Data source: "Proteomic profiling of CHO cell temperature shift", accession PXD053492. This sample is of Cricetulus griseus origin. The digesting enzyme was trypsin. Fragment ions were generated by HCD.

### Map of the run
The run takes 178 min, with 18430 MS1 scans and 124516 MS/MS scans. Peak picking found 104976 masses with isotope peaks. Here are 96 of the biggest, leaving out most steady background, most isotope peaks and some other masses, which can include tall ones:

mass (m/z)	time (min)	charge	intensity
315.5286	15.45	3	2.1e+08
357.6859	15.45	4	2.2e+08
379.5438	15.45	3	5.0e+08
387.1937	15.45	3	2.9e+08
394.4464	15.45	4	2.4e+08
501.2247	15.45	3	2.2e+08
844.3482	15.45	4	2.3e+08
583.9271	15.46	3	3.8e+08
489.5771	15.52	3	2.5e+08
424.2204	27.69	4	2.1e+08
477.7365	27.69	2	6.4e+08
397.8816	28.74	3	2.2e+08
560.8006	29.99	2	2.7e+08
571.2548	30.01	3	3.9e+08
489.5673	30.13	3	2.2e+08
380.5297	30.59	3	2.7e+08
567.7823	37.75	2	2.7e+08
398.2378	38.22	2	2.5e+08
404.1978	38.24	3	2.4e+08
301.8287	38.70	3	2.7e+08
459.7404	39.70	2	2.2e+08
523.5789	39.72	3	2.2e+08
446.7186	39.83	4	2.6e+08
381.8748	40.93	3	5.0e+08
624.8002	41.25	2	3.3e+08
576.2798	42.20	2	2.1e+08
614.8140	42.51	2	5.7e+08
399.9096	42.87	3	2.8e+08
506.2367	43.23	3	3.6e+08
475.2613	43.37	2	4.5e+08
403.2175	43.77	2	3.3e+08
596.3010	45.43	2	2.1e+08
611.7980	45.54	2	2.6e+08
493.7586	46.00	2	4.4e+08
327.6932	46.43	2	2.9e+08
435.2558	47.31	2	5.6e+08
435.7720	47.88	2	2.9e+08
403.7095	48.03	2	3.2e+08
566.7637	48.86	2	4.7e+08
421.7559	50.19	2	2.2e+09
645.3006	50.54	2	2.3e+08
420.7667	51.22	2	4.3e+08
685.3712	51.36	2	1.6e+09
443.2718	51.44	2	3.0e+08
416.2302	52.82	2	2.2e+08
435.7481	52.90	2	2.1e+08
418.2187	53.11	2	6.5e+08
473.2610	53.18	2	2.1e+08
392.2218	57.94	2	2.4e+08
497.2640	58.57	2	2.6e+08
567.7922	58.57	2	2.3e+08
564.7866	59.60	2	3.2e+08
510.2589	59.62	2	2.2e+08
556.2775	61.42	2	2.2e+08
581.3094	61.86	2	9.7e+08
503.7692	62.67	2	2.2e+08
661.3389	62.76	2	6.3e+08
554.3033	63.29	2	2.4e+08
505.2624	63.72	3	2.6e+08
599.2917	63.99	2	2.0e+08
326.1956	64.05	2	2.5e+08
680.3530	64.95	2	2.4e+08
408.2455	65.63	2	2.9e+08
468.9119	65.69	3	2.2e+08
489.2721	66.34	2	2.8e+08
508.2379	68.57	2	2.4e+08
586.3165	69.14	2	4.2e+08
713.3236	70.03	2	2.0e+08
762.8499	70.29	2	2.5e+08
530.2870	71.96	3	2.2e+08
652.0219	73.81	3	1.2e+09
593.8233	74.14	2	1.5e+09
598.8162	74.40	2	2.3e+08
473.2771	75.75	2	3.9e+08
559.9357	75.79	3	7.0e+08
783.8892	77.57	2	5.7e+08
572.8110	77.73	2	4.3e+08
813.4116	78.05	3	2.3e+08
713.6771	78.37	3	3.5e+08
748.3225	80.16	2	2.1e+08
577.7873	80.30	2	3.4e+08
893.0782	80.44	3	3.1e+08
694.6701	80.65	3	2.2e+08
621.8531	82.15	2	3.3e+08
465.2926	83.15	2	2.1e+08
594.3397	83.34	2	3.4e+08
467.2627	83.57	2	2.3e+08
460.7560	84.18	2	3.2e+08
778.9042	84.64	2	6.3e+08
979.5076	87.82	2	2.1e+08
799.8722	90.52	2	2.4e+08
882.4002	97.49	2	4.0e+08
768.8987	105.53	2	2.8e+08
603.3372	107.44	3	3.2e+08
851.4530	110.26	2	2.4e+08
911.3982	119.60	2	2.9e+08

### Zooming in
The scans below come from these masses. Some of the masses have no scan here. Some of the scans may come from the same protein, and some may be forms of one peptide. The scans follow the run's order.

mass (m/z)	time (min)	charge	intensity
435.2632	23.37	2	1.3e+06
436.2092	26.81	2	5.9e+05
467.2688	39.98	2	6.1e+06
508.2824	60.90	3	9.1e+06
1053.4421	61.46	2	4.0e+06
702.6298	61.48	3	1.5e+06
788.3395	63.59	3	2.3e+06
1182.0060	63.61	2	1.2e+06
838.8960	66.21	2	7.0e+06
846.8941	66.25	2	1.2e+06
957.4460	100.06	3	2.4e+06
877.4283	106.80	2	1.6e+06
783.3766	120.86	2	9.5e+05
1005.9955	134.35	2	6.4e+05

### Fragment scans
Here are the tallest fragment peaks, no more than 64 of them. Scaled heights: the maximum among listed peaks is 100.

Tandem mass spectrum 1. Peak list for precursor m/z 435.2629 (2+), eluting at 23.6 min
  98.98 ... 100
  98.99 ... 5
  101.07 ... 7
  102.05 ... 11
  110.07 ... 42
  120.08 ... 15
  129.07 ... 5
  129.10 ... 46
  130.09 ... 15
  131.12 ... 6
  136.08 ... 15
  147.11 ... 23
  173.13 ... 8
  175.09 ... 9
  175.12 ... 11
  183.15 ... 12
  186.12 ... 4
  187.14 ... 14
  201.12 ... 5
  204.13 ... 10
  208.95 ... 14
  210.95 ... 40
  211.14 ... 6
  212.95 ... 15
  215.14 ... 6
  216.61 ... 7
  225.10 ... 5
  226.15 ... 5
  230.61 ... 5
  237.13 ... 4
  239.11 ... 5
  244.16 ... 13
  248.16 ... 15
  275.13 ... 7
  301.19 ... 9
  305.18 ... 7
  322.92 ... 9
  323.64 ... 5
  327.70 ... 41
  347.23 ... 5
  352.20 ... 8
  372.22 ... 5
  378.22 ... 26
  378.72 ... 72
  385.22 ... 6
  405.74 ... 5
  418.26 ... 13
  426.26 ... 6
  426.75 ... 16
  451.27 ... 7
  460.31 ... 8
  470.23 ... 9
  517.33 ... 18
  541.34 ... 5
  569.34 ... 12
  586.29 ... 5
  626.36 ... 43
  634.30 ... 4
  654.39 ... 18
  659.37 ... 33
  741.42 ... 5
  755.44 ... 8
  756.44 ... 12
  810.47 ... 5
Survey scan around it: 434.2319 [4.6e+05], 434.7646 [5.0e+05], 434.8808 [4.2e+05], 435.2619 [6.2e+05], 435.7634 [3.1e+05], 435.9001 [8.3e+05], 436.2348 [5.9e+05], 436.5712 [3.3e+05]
Interpreted peaks:
147.11 → y1 +K
244.16 → y2 +P
301.19 → y3 +G
372.22 → y4 +A
385.22 → b3 +RVE
569.34 → b5 +LA
626.36 → b6 +G
129.10 → y1-H2O
130.09 → y1-NH3
226.15 → y2-H2O
426.26 → prec-H2O^2
426.75 → prec-NH3^2
102.05 → immonium E
Proposed peptide: RVELAGPK
ID confidence: strong, 90%
Alternatives: none
Source protein: Septin-9 (Septin9, A0A9J7JUL8)
Likely co-fragmented peptide: LTHVLTGK/2 at m/z 434.77, with y2 204.13, b2 215.14, y3 305.18, b3 352.20, y4 418.26, b4 451.27, y5 517.33, y6 654.39, y7 755.44

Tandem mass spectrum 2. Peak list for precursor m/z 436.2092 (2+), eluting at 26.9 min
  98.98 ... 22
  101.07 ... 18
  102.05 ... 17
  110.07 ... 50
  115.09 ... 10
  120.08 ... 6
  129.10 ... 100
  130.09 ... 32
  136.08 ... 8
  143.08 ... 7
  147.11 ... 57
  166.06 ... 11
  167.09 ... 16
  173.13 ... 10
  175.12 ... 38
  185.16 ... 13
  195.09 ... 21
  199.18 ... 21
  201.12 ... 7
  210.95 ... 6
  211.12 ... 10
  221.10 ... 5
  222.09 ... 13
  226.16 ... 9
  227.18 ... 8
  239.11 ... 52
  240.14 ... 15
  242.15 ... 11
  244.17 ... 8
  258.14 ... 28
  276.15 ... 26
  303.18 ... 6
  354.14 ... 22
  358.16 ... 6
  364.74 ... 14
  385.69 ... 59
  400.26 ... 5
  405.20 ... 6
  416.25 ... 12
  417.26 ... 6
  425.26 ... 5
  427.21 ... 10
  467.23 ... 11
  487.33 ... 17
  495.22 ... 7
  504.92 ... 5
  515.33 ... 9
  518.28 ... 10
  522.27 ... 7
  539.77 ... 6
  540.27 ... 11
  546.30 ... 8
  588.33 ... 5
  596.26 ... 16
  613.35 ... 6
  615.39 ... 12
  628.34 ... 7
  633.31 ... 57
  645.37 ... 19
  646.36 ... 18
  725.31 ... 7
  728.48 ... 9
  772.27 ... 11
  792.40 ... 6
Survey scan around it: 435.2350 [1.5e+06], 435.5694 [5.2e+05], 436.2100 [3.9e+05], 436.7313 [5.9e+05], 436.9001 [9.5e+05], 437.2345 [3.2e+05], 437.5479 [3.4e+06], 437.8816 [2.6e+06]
Interpreted peaks:
147.11 → y1 +K
276.15 → y2 +E
405.20 → y3 +E
518.28 → y4 +I
633.31 → y5 +D
385.69 → y6^2 +H
239.11 → b2 +TH
354.14 → b3 +D
467.23 → b4 +I
596.26 → b5 +E
725.31 → b6 +E
129.10 → y1-H2O
130.09 → y1-NH3
258.14 → y2-H2O
221.10 → b2-H2O
211.12 → a2
427.21 → prec-H2O^2
358.16 → int DIE
495.22 → int HDIE
102.05 → immonium E
110.07 → immonium H
Proposed peptide: THDIEEK
ID confidence: very strong, 99%
Alternatives: none
Source protein: Septin-9 (Septin9, A0A9J7JUL8)

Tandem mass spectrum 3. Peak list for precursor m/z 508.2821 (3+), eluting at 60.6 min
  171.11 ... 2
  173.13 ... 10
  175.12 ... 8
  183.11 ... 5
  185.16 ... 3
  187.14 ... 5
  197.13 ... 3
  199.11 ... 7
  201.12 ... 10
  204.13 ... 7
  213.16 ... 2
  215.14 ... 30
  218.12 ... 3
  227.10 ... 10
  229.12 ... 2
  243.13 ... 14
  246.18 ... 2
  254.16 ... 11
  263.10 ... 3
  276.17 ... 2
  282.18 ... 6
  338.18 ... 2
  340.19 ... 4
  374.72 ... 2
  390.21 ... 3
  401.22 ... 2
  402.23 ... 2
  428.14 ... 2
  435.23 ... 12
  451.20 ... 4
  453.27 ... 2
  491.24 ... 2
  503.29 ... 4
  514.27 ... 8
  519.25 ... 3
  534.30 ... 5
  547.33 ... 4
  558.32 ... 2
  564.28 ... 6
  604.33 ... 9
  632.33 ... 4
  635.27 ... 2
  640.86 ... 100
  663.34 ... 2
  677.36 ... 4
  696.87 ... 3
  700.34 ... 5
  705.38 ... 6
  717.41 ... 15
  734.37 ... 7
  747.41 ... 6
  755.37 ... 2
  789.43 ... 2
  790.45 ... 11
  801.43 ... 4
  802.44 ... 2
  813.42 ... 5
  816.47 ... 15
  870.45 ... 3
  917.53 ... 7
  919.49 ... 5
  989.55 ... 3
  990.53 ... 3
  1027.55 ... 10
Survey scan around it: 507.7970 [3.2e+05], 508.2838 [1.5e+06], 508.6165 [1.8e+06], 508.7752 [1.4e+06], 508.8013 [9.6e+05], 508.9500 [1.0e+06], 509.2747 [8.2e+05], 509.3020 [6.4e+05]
Interpreted peaks:
175.12 → y1 +R
338.18 → y2 +Y
435.23 → y3 +P
218.12 → y3^2
534.30 → y4 +V
663.34 → y5 +E
734.37 → y6 +A
1027.55 → y9 +PPV
640.86 → y11^2 +PR
705.38 → y12^2 +E
243.13 → b2 +LE
340.19 → b3 +P
696.87 → y12-NH3^2
215.14 → a2
171.11 → int VA
197.13 → int PV
199.11 → int EP-CO
227.10 → int EP
229.12 → int EV
254.16 → int PR
547.33 → int PRPPV
Proposed peptide: LEPRPPVAEVPYR
ID confidence: very strong, 99%
Alternatives: none
Source protein: Septin-9 (Septin9, A0A9J7JUL8)
Likely co-fragmented peptide: VTVLTLQDK/2 at m/z 508.80, with b2 201.12, y5 604.33, y6 717.41, y7 816.47, y8 917.53

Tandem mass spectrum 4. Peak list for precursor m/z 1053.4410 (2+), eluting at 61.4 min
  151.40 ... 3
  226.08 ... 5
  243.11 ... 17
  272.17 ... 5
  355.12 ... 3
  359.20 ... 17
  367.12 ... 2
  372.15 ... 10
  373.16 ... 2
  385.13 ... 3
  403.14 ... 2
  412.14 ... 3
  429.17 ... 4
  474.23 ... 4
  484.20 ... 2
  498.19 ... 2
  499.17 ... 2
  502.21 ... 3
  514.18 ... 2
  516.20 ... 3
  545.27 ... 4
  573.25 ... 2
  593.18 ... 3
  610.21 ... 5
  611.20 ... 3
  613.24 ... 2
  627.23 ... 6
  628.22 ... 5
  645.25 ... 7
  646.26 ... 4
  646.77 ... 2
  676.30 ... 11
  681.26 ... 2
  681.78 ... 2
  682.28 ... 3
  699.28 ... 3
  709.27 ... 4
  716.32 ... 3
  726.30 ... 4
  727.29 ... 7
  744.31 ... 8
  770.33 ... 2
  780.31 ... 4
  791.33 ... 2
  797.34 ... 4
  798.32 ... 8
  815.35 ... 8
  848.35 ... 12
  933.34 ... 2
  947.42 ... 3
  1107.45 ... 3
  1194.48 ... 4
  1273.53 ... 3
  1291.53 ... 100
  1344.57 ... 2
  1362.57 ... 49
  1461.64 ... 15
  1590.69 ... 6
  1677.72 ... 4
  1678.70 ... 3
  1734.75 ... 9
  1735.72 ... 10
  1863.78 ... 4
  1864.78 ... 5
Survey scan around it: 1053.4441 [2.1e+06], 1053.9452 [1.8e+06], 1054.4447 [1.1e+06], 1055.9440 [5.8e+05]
Interpreted peaks:
272.17 → y2 +PR
359.20 → y3 +S
474.23 → y4 +D
545.27 → y5 +A
676.30 → y6 +M
791.33 → y7 +D
848.35 → y8 +G
947.42 → y9 +V
1107.45 → y10 +C[Carbamidomethyl]
1194.48 → y11 +S
1291.53 → y12 +P
1362.57 → y13 +A
1461.64 → y14 +V
1590.69 → y15 +E
1677.72 → y16 +S
1734.75 → y17 +G
1863.78 → y18 +E
243.11 → b2 +NQ
372.15 → b3 +E
429.17 → b4 +G
516.20 → b5 +S
645.25 → b6 +E
744.31 → b7 +V
815.35 → b8 +A
1273.53 → y12-H2O
1344.57 → y13-H2O
226.08 → b2-NH3
355.12 → b3-NH3
412.14 → b4-NH3
498.19 → b5-H2O
499.17 → b5-NH3
627.23 → b6-H2O
628.22 → b6-NH3
726.30 → b7-H2O
727.29 → b7-NH3
797.34 → b8-H2O
798.32 → b8-NH3
716.32 → a7
403.14 → int EGSE
1864.78 → y18 M+1
Proposed peptide: NQEGSEVAPSC[Carbamidomethyl]VGDMADSPR
ID confidence: very strong, 99%
Alternatives: none
Source protein: Septin-9 (Septin9, A0A9J7JUL8)

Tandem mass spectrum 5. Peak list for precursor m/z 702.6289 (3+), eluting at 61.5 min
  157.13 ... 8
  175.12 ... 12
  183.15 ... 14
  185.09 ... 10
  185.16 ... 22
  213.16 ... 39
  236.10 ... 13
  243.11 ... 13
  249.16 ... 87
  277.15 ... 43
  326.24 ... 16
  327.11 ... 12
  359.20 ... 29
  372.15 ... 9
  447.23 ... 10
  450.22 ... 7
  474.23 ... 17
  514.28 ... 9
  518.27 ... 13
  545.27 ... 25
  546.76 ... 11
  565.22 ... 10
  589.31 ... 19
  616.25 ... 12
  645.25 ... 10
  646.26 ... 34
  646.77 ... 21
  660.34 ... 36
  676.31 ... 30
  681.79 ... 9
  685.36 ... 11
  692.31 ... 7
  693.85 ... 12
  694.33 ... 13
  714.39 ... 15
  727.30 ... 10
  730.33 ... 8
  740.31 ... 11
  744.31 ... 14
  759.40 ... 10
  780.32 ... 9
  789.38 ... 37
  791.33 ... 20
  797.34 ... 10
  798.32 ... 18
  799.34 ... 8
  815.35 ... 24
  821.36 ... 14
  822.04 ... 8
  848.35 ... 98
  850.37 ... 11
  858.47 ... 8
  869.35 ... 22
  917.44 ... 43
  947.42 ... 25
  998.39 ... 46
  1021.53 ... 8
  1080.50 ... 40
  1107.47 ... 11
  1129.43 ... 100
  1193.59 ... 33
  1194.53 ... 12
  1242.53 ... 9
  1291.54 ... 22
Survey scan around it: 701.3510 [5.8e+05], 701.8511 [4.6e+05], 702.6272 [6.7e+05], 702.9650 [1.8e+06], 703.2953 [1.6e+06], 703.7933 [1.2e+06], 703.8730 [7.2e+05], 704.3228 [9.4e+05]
The same neutral mass as scan 4, at another charge and at about the same time. The peaks in common include that scan's y4, y5, y6, y7, y8, y9, y10 and y12.
Interpreted peaks:
175.12 → y1 +R
359.20 → y3 +SP
474.23 → y4 +D
545.27 → y5 +A
676.31 → y6 +M
791.33 → y7 +D
848.35 → y8 +G
947.42 → y9 +V
1107.47 → y10 +C[Carbamidomethyl]
1291.54 → y12 +PS
681.79 → y13^2 +A
243.11 → b2 +NQ
372.15 → b3 +E
645.25 → b6 +GSE
744.31 → b7 +V
815.35 → b8 +A
797.34 → b8-H2O
798.32 → b8-NH3
Proposed peptide: NQEGSEVAPSC[Carbamidomethyl]VGDMADSPR
ID confidence: very strong, 99%
Alternatives: none
Source protein: Septin-9 (Septin9, A0A9J7JUL8)

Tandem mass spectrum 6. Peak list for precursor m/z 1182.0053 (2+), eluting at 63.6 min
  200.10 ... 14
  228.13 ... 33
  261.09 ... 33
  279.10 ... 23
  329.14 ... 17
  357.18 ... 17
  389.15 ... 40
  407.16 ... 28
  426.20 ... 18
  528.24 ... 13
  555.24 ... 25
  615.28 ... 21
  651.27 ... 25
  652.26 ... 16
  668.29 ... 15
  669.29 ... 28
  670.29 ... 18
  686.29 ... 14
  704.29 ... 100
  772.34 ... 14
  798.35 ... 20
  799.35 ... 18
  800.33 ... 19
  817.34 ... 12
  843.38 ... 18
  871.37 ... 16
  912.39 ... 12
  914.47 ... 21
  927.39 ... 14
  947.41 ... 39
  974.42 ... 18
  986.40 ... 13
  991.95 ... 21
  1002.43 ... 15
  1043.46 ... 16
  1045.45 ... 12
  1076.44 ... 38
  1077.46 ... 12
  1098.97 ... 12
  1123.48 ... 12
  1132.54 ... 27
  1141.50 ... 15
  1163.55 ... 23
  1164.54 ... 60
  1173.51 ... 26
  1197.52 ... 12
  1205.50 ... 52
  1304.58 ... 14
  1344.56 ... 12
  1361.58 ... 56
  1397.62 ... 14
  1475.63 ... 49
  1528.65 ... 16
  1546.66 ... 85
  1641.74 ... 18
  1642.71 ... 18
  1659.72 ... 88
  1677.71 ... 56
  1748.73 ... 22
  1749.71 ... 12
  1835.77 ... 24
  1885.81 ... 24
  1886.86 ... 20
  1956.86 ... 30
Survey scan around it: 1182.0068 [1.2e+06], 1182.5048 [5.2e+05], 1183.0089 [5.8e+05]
Interpreted peaks:
279.10 → y2 +EM
407.16 → y3 +Q
704.29 → y6 +PEA
947.41 → y8 +KD
1076.44 → y9 +E
1205.50 → y10 +E
1304.58 → y11 +V
1361.58 → y12 +G
1475.63 → y13 +N
1546.66 → y14 +A
1677.71 → y15 +M
1748.73 → y16 +A
1835.77 → y17 +S
228.13 → b2 +LN
357.18 → b3 +E
528.24 → b5 +GN
615.28 → b6 +S
817.34 → b8 +AM
1002.43 → b10 +AN
1659.72 → b16
1885.81 → b18 +PE
1956.86 → b19 +A
261.09 → y2-H2O
389.15 → y3-H2O
686.29 → y6-H2O
1344.56 → y12-NH3
1528.65 → y14-H2O
668.29 → b7-H2O
669.29 → b7-NH3
799.35 → b8-H2O
800.33 → b8-NH3
871.37 → b9-NH3
1141.50 → b12-NH3
1641.74 → b16-H2O
1642.71 → b16-NH3
1098.97 → b21-NH3^2
1173.51 → prec-NH3^2
200.10 → int AQ
329.14 → int EAQ
426.20 → int PEAQ
555.24 → int PEAQE
Proposed peptide: LNEGNSAMANGVEEKDPEAQEM
ID confidence: very strong, 99%
Alternatives: none
Source protein: Septin-9 (Septin9, A0A9J7JUL8)

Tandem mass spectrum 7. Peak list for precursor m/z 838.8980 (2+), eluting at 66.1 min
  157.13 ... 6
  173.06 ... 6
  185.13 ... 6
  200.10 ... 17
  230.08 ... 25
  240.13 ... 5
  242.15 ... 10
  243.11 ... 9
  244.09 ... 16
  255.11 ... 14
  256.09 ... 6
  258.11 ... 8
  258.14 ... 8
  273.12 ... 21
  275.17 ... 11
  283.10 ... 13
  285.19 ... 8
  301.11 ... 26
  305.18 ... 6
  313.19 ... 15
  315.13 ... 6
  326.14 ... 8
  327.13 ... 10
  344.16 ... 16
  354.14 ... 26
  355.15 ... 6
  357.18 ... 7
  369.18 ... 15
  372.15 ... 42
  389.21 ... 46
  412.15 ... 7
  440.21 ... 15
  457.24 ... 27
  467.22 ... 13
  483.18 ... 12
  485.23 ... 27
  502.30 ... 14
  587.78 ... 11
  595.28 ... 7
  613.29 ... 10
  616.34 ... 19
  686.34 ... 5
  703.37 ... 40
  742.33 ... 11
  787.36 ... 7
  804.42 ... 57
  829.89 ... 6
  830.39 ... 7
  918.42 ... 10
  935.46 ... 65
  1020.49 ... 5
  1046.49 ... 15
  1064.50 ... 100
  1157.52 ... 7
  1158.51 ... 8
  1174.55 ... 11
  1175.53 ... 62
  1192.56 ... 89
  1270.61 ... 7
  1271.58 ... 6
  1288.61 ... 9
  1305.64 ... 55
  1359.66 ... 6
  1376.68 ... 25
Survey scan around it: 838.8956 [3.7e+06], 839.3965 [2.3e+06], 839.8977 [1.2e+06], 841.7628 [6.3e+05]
Interpreted peaks:
275.17 → y2 +QK
389.21 → y3 +N
502.30 → y4 +I
616.34 → y5 +N
703.37 → y6 +S
804.42 → y7 +T
935.46 → y8 +M
1064.50 → y9 +E
1192.56 → y10 +Q
1305.64 → y11 +L
1376.68 → y12 +A
173.06 → b2 +GD
230.08 → b3 +G
301.11 → b4 +A
372.15 → b5 +A
485.23 → b6 +L
613.29 → b7 +Q
742.33 → b8 +E
258.14 → y2-NH3
686.34 → y6-NH3
1046.49 → y9-H2O
1174.55 → y10-H2O
1175.53 → y10-NH3
587.78 → y10-H2O^2
1359.66 → y12-NH3
283.10 → b4-H2O
354.14 → b5-H2O
467.22 → b6-H2O
595.28 → b7-H2O
273.12 → a4
344.16 → a5
457.24 → a6
829.89 → prec-H2O^2
157.13 → int AL-CO
185.13 → int AL
200.10 → int GAA
242.15 → int LQ
243.11 → int NQ
244.09 → int DGA
258.11 → int QE
313.19 → int ALQ
315.13 → int DGAA
830.39 → prec-H2O^2 M+1
Proposed peptide: GDGAALQEMTSNINQK
ID confidence: very strong, 99%
Alternatives: none
Source protein: Pre-rRNA-processing protein TSR2 homolog (Tsr2, A0A061HUT4)

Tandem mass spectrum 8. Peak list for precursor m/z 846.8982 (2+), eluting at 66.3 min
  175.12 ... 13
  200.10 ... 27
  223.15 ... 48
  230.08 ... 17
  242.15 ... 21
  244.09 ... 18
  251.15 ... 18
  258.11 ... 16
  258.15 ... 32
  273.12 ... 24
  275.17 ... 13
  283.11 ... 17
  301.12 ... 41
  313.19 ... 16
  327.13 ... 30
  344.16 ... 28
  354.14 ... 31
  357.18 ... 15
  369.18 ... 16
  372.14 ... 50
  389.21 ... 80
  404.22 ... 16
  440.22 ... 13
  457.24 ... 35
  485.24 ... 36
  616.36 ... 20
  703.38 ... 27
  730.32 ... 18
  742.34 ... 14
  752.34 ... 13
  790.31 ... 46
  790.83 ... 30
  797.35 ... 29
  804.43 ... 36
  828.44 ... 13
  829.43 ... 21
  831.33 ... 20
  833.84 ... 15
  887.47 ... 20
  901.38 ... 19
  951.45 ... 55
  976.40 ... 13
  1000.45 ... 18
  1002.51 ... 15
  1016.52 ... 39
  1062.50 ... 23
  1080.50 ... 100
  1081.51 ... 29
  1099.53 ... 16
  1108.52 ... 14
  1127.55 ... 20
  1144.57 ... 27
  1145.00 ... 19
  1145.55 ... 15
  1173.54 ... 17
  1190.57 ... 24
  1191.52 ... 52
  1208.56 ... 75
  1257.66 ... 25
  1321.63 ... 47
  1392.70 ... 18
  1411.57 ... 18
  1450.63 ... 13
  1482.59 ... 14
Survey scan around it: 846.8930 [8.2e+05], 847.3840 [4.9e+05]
Relative to scan 7, this peptide measures about 16.00 Da heavier. The peaks in common include that scan's b4, b5, b6, b8, y2, y3, y6 and y7. Moved by the same mass: that scan's y8 to 951.45, y9 to 1080.50, y10 to 1208.56, y11 to 1321.63, y12 to 1392.70.
Interpreted peaks:
275.17 → y2 +QK
389.21 → y3 +N
703.38 → y6 +SNI
804.43 → y7 +T
951.45 → y8 +M[Oxidation]
1080.50 → y9 +E
1208.56 → y10 +Q
1321.63 → y11 +L
1392.70 → y12 +A
230.08 → b3 +GDG
301.12 → b4 +A
372.14 → b5 +A
485.24 → b6 +L
742.34 → b8 +QE
258.15 → y2-NH3
887.47 → y8-CH4SO
1062.50 → y9-H2O
1144.57 → y10-CH4SO
1191.52 → y10-NH3
1257.66 → y11-CH4SO
283.11 → b4-H2O
354.14 → b5-H2O
344.16 → a5
457.24 → a6
200.10 → int GAA
242.15 → int LQ
244.09 → int DGA
258.11 → int QE
313.19 → int ALQ
Proposed peptide: GDGAALQEM[Oxidation]TSNINQK
ID confidence: strong, 90%
Alternatives: none
Source protein: Pre-rRNA-processing protein TSR2 homolog (Tsr2, A0A061HUT4)

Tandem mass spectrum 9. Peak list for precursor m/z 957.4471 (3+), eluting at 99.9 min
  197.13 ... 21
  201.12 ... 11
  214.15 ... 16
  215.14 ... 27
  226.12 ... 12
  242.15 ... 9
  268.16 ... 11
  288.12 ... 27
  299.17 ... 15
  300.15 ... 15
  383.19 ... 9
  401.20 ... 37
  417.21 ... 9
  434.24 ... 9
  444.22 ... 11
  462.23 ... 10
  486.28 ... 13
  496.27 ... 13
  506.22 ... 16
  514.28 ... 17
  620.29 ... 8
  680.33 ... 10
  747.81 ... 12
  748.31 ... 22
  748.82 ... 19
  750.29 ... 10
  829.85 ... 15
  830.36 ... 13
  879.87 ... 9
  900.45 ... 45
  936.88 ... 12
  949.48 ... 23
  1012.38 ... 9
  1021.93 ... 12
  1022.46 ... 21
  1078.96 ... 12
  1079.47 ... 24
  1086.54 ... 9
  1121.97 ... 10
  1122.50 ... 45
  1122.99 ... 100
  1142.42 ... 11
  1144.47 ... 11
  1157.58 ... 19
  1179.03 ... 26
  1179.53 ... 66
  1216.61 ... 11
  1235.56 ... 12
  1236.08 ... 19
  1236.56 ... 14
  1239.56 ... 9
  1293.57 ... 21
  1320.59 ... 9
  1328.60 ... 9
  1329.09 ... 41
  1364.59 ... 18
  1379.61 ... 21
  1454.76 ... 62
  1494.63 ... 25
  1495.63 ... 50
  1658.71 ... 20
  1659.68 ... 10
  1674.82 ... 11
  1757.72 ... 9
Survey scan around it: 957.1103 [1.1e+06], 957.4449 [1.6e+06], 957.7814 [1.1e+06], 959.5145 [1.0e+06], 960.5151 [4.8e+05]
Interpreted peaks:
506.22 → y4
750.29 → y6 +ED
1012.38 → y8 +FD
1495.63 → y12
748.31 → y12^2
1658.71 → y13 +Y
829.85 → y13^2
1757.72 → y14 +V
936.88 → y15^2 +D
1021.93 → y17^2 +GI
1078.96 → y18^2 +N
1122.50 → y19^2 +S
1179.03 → y20^2 +L
1235.56 → y21^2 +L
1328.60 → y23^2 +AD
215.14 → b2 +IT
401.20 → b4 +AD
514.28 → b5 +L
197.13 → b2-H2O
268.16 → b3-H2O
383.19 → b4-H2O
496.27 → b5-H2O
1454.76 → b14-H2O
288.12 → int TAD
300.15 → int ADL
1079.47 → y18^2 M+1
1179.53 → y20^2 M+1
Proposed peptide: ITADLLSNGIDVYPQ[Deamidated]KEFDEDSEDR
ID confidence: moderate, 75%
Alternatives: something else - very weak, 25%
Source protein: Septin-9 (Septin9, A0A9J7JUL8), if the peptide is right

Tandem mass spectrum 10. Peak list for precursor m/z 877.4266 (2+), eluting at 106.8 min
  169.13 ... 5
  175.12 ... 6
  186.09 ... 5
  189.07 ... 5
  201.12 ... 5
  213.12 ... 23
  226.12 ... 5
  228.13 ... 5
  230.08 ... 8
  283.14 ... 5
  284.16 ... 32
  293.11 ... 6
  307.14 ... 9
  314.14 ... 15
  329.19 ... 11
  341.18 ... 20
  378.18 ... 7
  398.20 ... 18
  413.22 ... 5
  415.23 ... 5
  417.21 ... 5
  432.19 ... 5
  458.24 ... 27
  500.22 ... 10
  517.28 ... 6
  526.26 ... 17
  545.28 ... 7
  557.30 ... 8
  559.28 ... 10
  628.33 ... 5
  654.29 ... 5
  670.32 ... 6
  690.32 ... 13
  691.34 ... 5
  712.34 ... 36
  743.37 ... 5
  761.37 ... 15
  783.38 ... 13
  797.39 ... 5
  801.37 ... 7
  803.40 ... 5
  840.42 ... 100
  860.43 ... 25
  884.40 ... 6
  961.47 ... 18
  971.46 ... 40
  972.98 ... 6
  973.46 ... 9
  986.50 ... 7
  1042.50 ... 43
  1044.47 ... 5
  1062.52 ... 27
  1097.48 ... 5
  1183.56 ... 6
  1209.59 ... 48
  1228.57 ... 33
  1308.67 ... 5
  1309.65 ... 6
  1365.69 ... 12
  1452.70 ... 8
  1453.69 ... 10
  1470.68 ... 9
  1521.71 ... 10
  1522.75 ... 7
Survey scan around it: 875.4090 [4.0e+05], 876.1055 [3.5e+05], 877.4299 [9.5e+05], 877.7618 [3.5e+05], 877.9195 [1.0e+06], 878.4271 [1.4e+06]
Interpreted peaks:
175.12 → y1 +R
458.24 → y4 +PGE
559.28 → y5 +T
690.32 → y6 +M
803.40 → y7 +I
860.43 → y8 +G
961.47 → y9 +T
1062.52 → y10 +T
1209.59 → y11 +F
1308.67 → y12 +V
1365.69 → y13 +G
1452.70 → y14 +S
189.07 → b2 +GM
545.28 → b6
840.42 → y16-NH3^2
517.28 → a6
1453.69 → y14 M+1
Proposed peptide: GMLSGVFTTGIMTPGER
ID confidence: very strong, 99%
Alternatives: none
Source protein: Mitochondrial carnitine/acylcarnitine carrier protein (Slc25a20, G3IB81)

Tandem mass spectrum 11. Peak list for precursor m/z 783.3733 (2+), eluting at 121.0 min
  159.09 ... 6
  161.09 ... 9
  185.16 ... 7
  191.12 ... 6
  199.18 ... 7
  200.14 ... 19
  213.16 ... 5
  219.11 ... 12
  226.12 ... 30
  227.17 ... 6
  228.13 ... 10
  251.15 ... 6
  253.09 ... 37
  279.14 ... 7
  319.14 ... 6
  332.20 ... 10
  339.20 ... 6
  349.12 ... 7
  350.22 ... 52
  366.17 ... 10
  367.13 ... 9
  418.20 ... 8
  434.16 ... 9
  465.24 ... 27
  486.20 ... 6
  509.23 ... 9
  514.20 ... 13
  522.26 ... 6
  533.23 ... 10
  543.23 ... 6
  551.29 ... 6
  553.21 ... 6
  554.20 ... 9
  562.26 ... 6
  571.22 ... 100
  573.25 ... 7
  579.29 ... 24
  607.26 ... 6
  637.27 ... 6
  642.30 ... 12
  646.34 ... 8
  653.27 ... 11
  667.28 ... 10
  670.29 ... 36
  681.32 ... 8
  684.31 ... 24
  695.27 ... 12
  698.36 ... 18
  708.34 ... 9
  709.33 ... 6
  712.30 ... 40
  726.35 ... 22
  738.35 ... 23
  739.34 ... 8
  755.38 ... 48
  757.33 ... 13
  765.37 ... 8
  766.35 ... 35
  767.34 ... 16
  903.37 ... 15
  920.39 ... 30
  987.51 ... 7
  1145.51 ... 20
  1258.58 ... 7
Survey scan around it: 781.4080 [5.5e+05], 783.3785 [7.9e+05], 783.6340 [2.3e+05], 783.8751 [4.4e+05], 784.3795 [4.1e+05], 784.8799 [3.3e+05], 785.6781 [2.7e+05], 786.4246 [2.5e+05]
Interpreted peaks:
161.09 → y2 +AA
757.33 → b7
920.39 → b8 +Y
1145.51 → b10 +PQ
1258.58 → b11 +L
903.37 → b8-NH3
Proposed peptide: SPEDTLNYPQLFAA
ID confidence: moderate, 80%
Alternatives: something else - very weak, 20%
Source protein: Mitochondrial carnitine/acylcarnitine carrier protein (Slc25a20, G3IB81), if the peptide is right

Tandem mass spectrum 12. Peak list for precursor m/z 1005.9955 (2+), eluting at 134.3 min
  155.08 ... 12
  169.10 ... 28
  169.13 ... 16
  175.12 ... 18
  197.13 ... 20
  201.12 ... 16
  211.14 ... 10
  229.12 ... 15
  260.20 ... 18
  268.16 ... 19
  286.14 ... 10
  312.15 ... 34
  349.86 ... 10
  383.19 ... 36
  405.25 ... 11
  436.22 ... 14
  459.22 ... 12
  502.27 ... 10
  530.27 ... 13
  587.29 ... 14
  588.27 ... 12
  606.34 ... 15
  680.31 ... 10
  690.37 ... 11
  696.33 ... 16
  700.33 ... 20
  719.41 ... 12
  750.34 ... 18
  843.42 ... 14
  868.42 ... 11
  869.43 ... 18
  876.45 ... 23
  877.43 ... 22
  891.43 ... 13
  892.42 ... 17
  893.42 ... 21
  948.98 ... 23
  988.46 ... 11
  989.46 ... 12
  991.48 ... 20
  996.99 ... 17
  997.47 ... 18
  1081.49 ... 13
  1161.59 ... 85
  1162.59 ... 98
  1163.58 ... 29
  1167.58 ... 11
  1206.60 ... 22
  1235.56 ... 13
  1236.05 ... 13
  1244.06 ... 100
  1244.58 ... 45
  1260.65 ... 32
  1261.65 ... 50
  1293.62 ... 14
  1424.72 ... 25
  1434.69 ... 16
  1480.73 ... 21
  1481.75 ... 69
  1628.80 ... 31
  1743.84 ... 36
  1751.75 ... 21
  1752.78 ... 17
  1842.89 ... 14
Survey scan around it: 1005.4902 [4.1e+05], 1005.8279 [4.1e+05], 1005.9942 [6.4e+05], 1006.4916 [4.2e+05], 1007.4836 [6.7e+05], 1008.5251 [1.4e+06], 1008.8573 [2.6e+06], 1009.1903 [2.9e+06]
Interpreted peaks:
175.12 → y1 +R
877.43 → y7
1162.59 → y10 +GID
1261.65 → y11 +V
1424.72 → y12 +Y
1481.75 → y13 +G
1628.80 → y14 +F
1743.84 → y15 +D
1842.89 → y16 +V
169.10 → b2 +AP
268.16 → b3 +V
383.19 → b4 +D
530.27 → b5 +F
587.29 → b6 +G
750.34 → b7 +Y
502.27 → a5
996.99 → prec-H2O^2
997.47 → prec-NH3^2
286.14 → int GID
312.15 → int PVD
459.22 → int PVDF
Proposed peptide: APVDFGYVGIDSILEQ[Deamidated]MR
ID confidence: very weak, 30%
Alternatives: something else - moderate, 70%
Source protein: Septin-9 (Septin9, A0A9J7JUL8), if the peptide is right

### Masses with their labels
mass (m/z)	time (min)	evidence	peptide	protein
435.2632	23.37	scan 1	RVELAGPK	Septin9
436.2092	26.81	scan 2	THDIEEK	Septin9
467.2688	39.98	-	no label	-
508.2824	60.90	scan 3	LEPRPPVAEVPYR	Septin9
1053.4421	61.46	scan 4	NQEGSEVAPSC[Carbamidomethyl]VGDMADSPR	Septin9
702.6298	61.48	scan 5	NQEGSEVAPSC[Carbamidomethyl]VGDMADSPR	Septin9
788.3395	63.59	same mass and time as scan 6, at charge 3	LNEGNSAMANGVEEKDPEAQEM	Septin9
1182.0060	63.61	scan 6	LNEGNSAMANGVEEKDPEAQEM	Septin9
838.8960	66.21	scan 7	GDGAALQEMTSNINQK	Tsr2
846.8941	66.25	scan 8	GDGAALQEM[Oxidation]TSNINQK	Tsr2
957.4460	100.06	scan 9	ITADLLSNGIDVYPQ[Deamidated]KEFDEDSEDR (uncertain)	Septin9, if the peptide is right
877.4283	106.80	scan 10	GMLSGVFTTGIMTPGER	Slc25a20
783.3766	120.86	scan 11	SPEDTLNYPQLFAA (uncertain)	Slc25a20, if the peptide is right
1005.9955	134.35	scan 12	APVDFGYVGIDSILEQ[Deamidated]MR (only a guess)	Septin9, if the peptide is right

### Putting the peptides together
- Scans 1, 2, 3, 4, 5 and 6: 5 peptides of Septin-9 (Septin9, A0A9J7JUL8). These scans cover residues 114-121, 245-277, 366-372 and 585-606 of its 606 residues. Scans 9 and 12 may belong here too.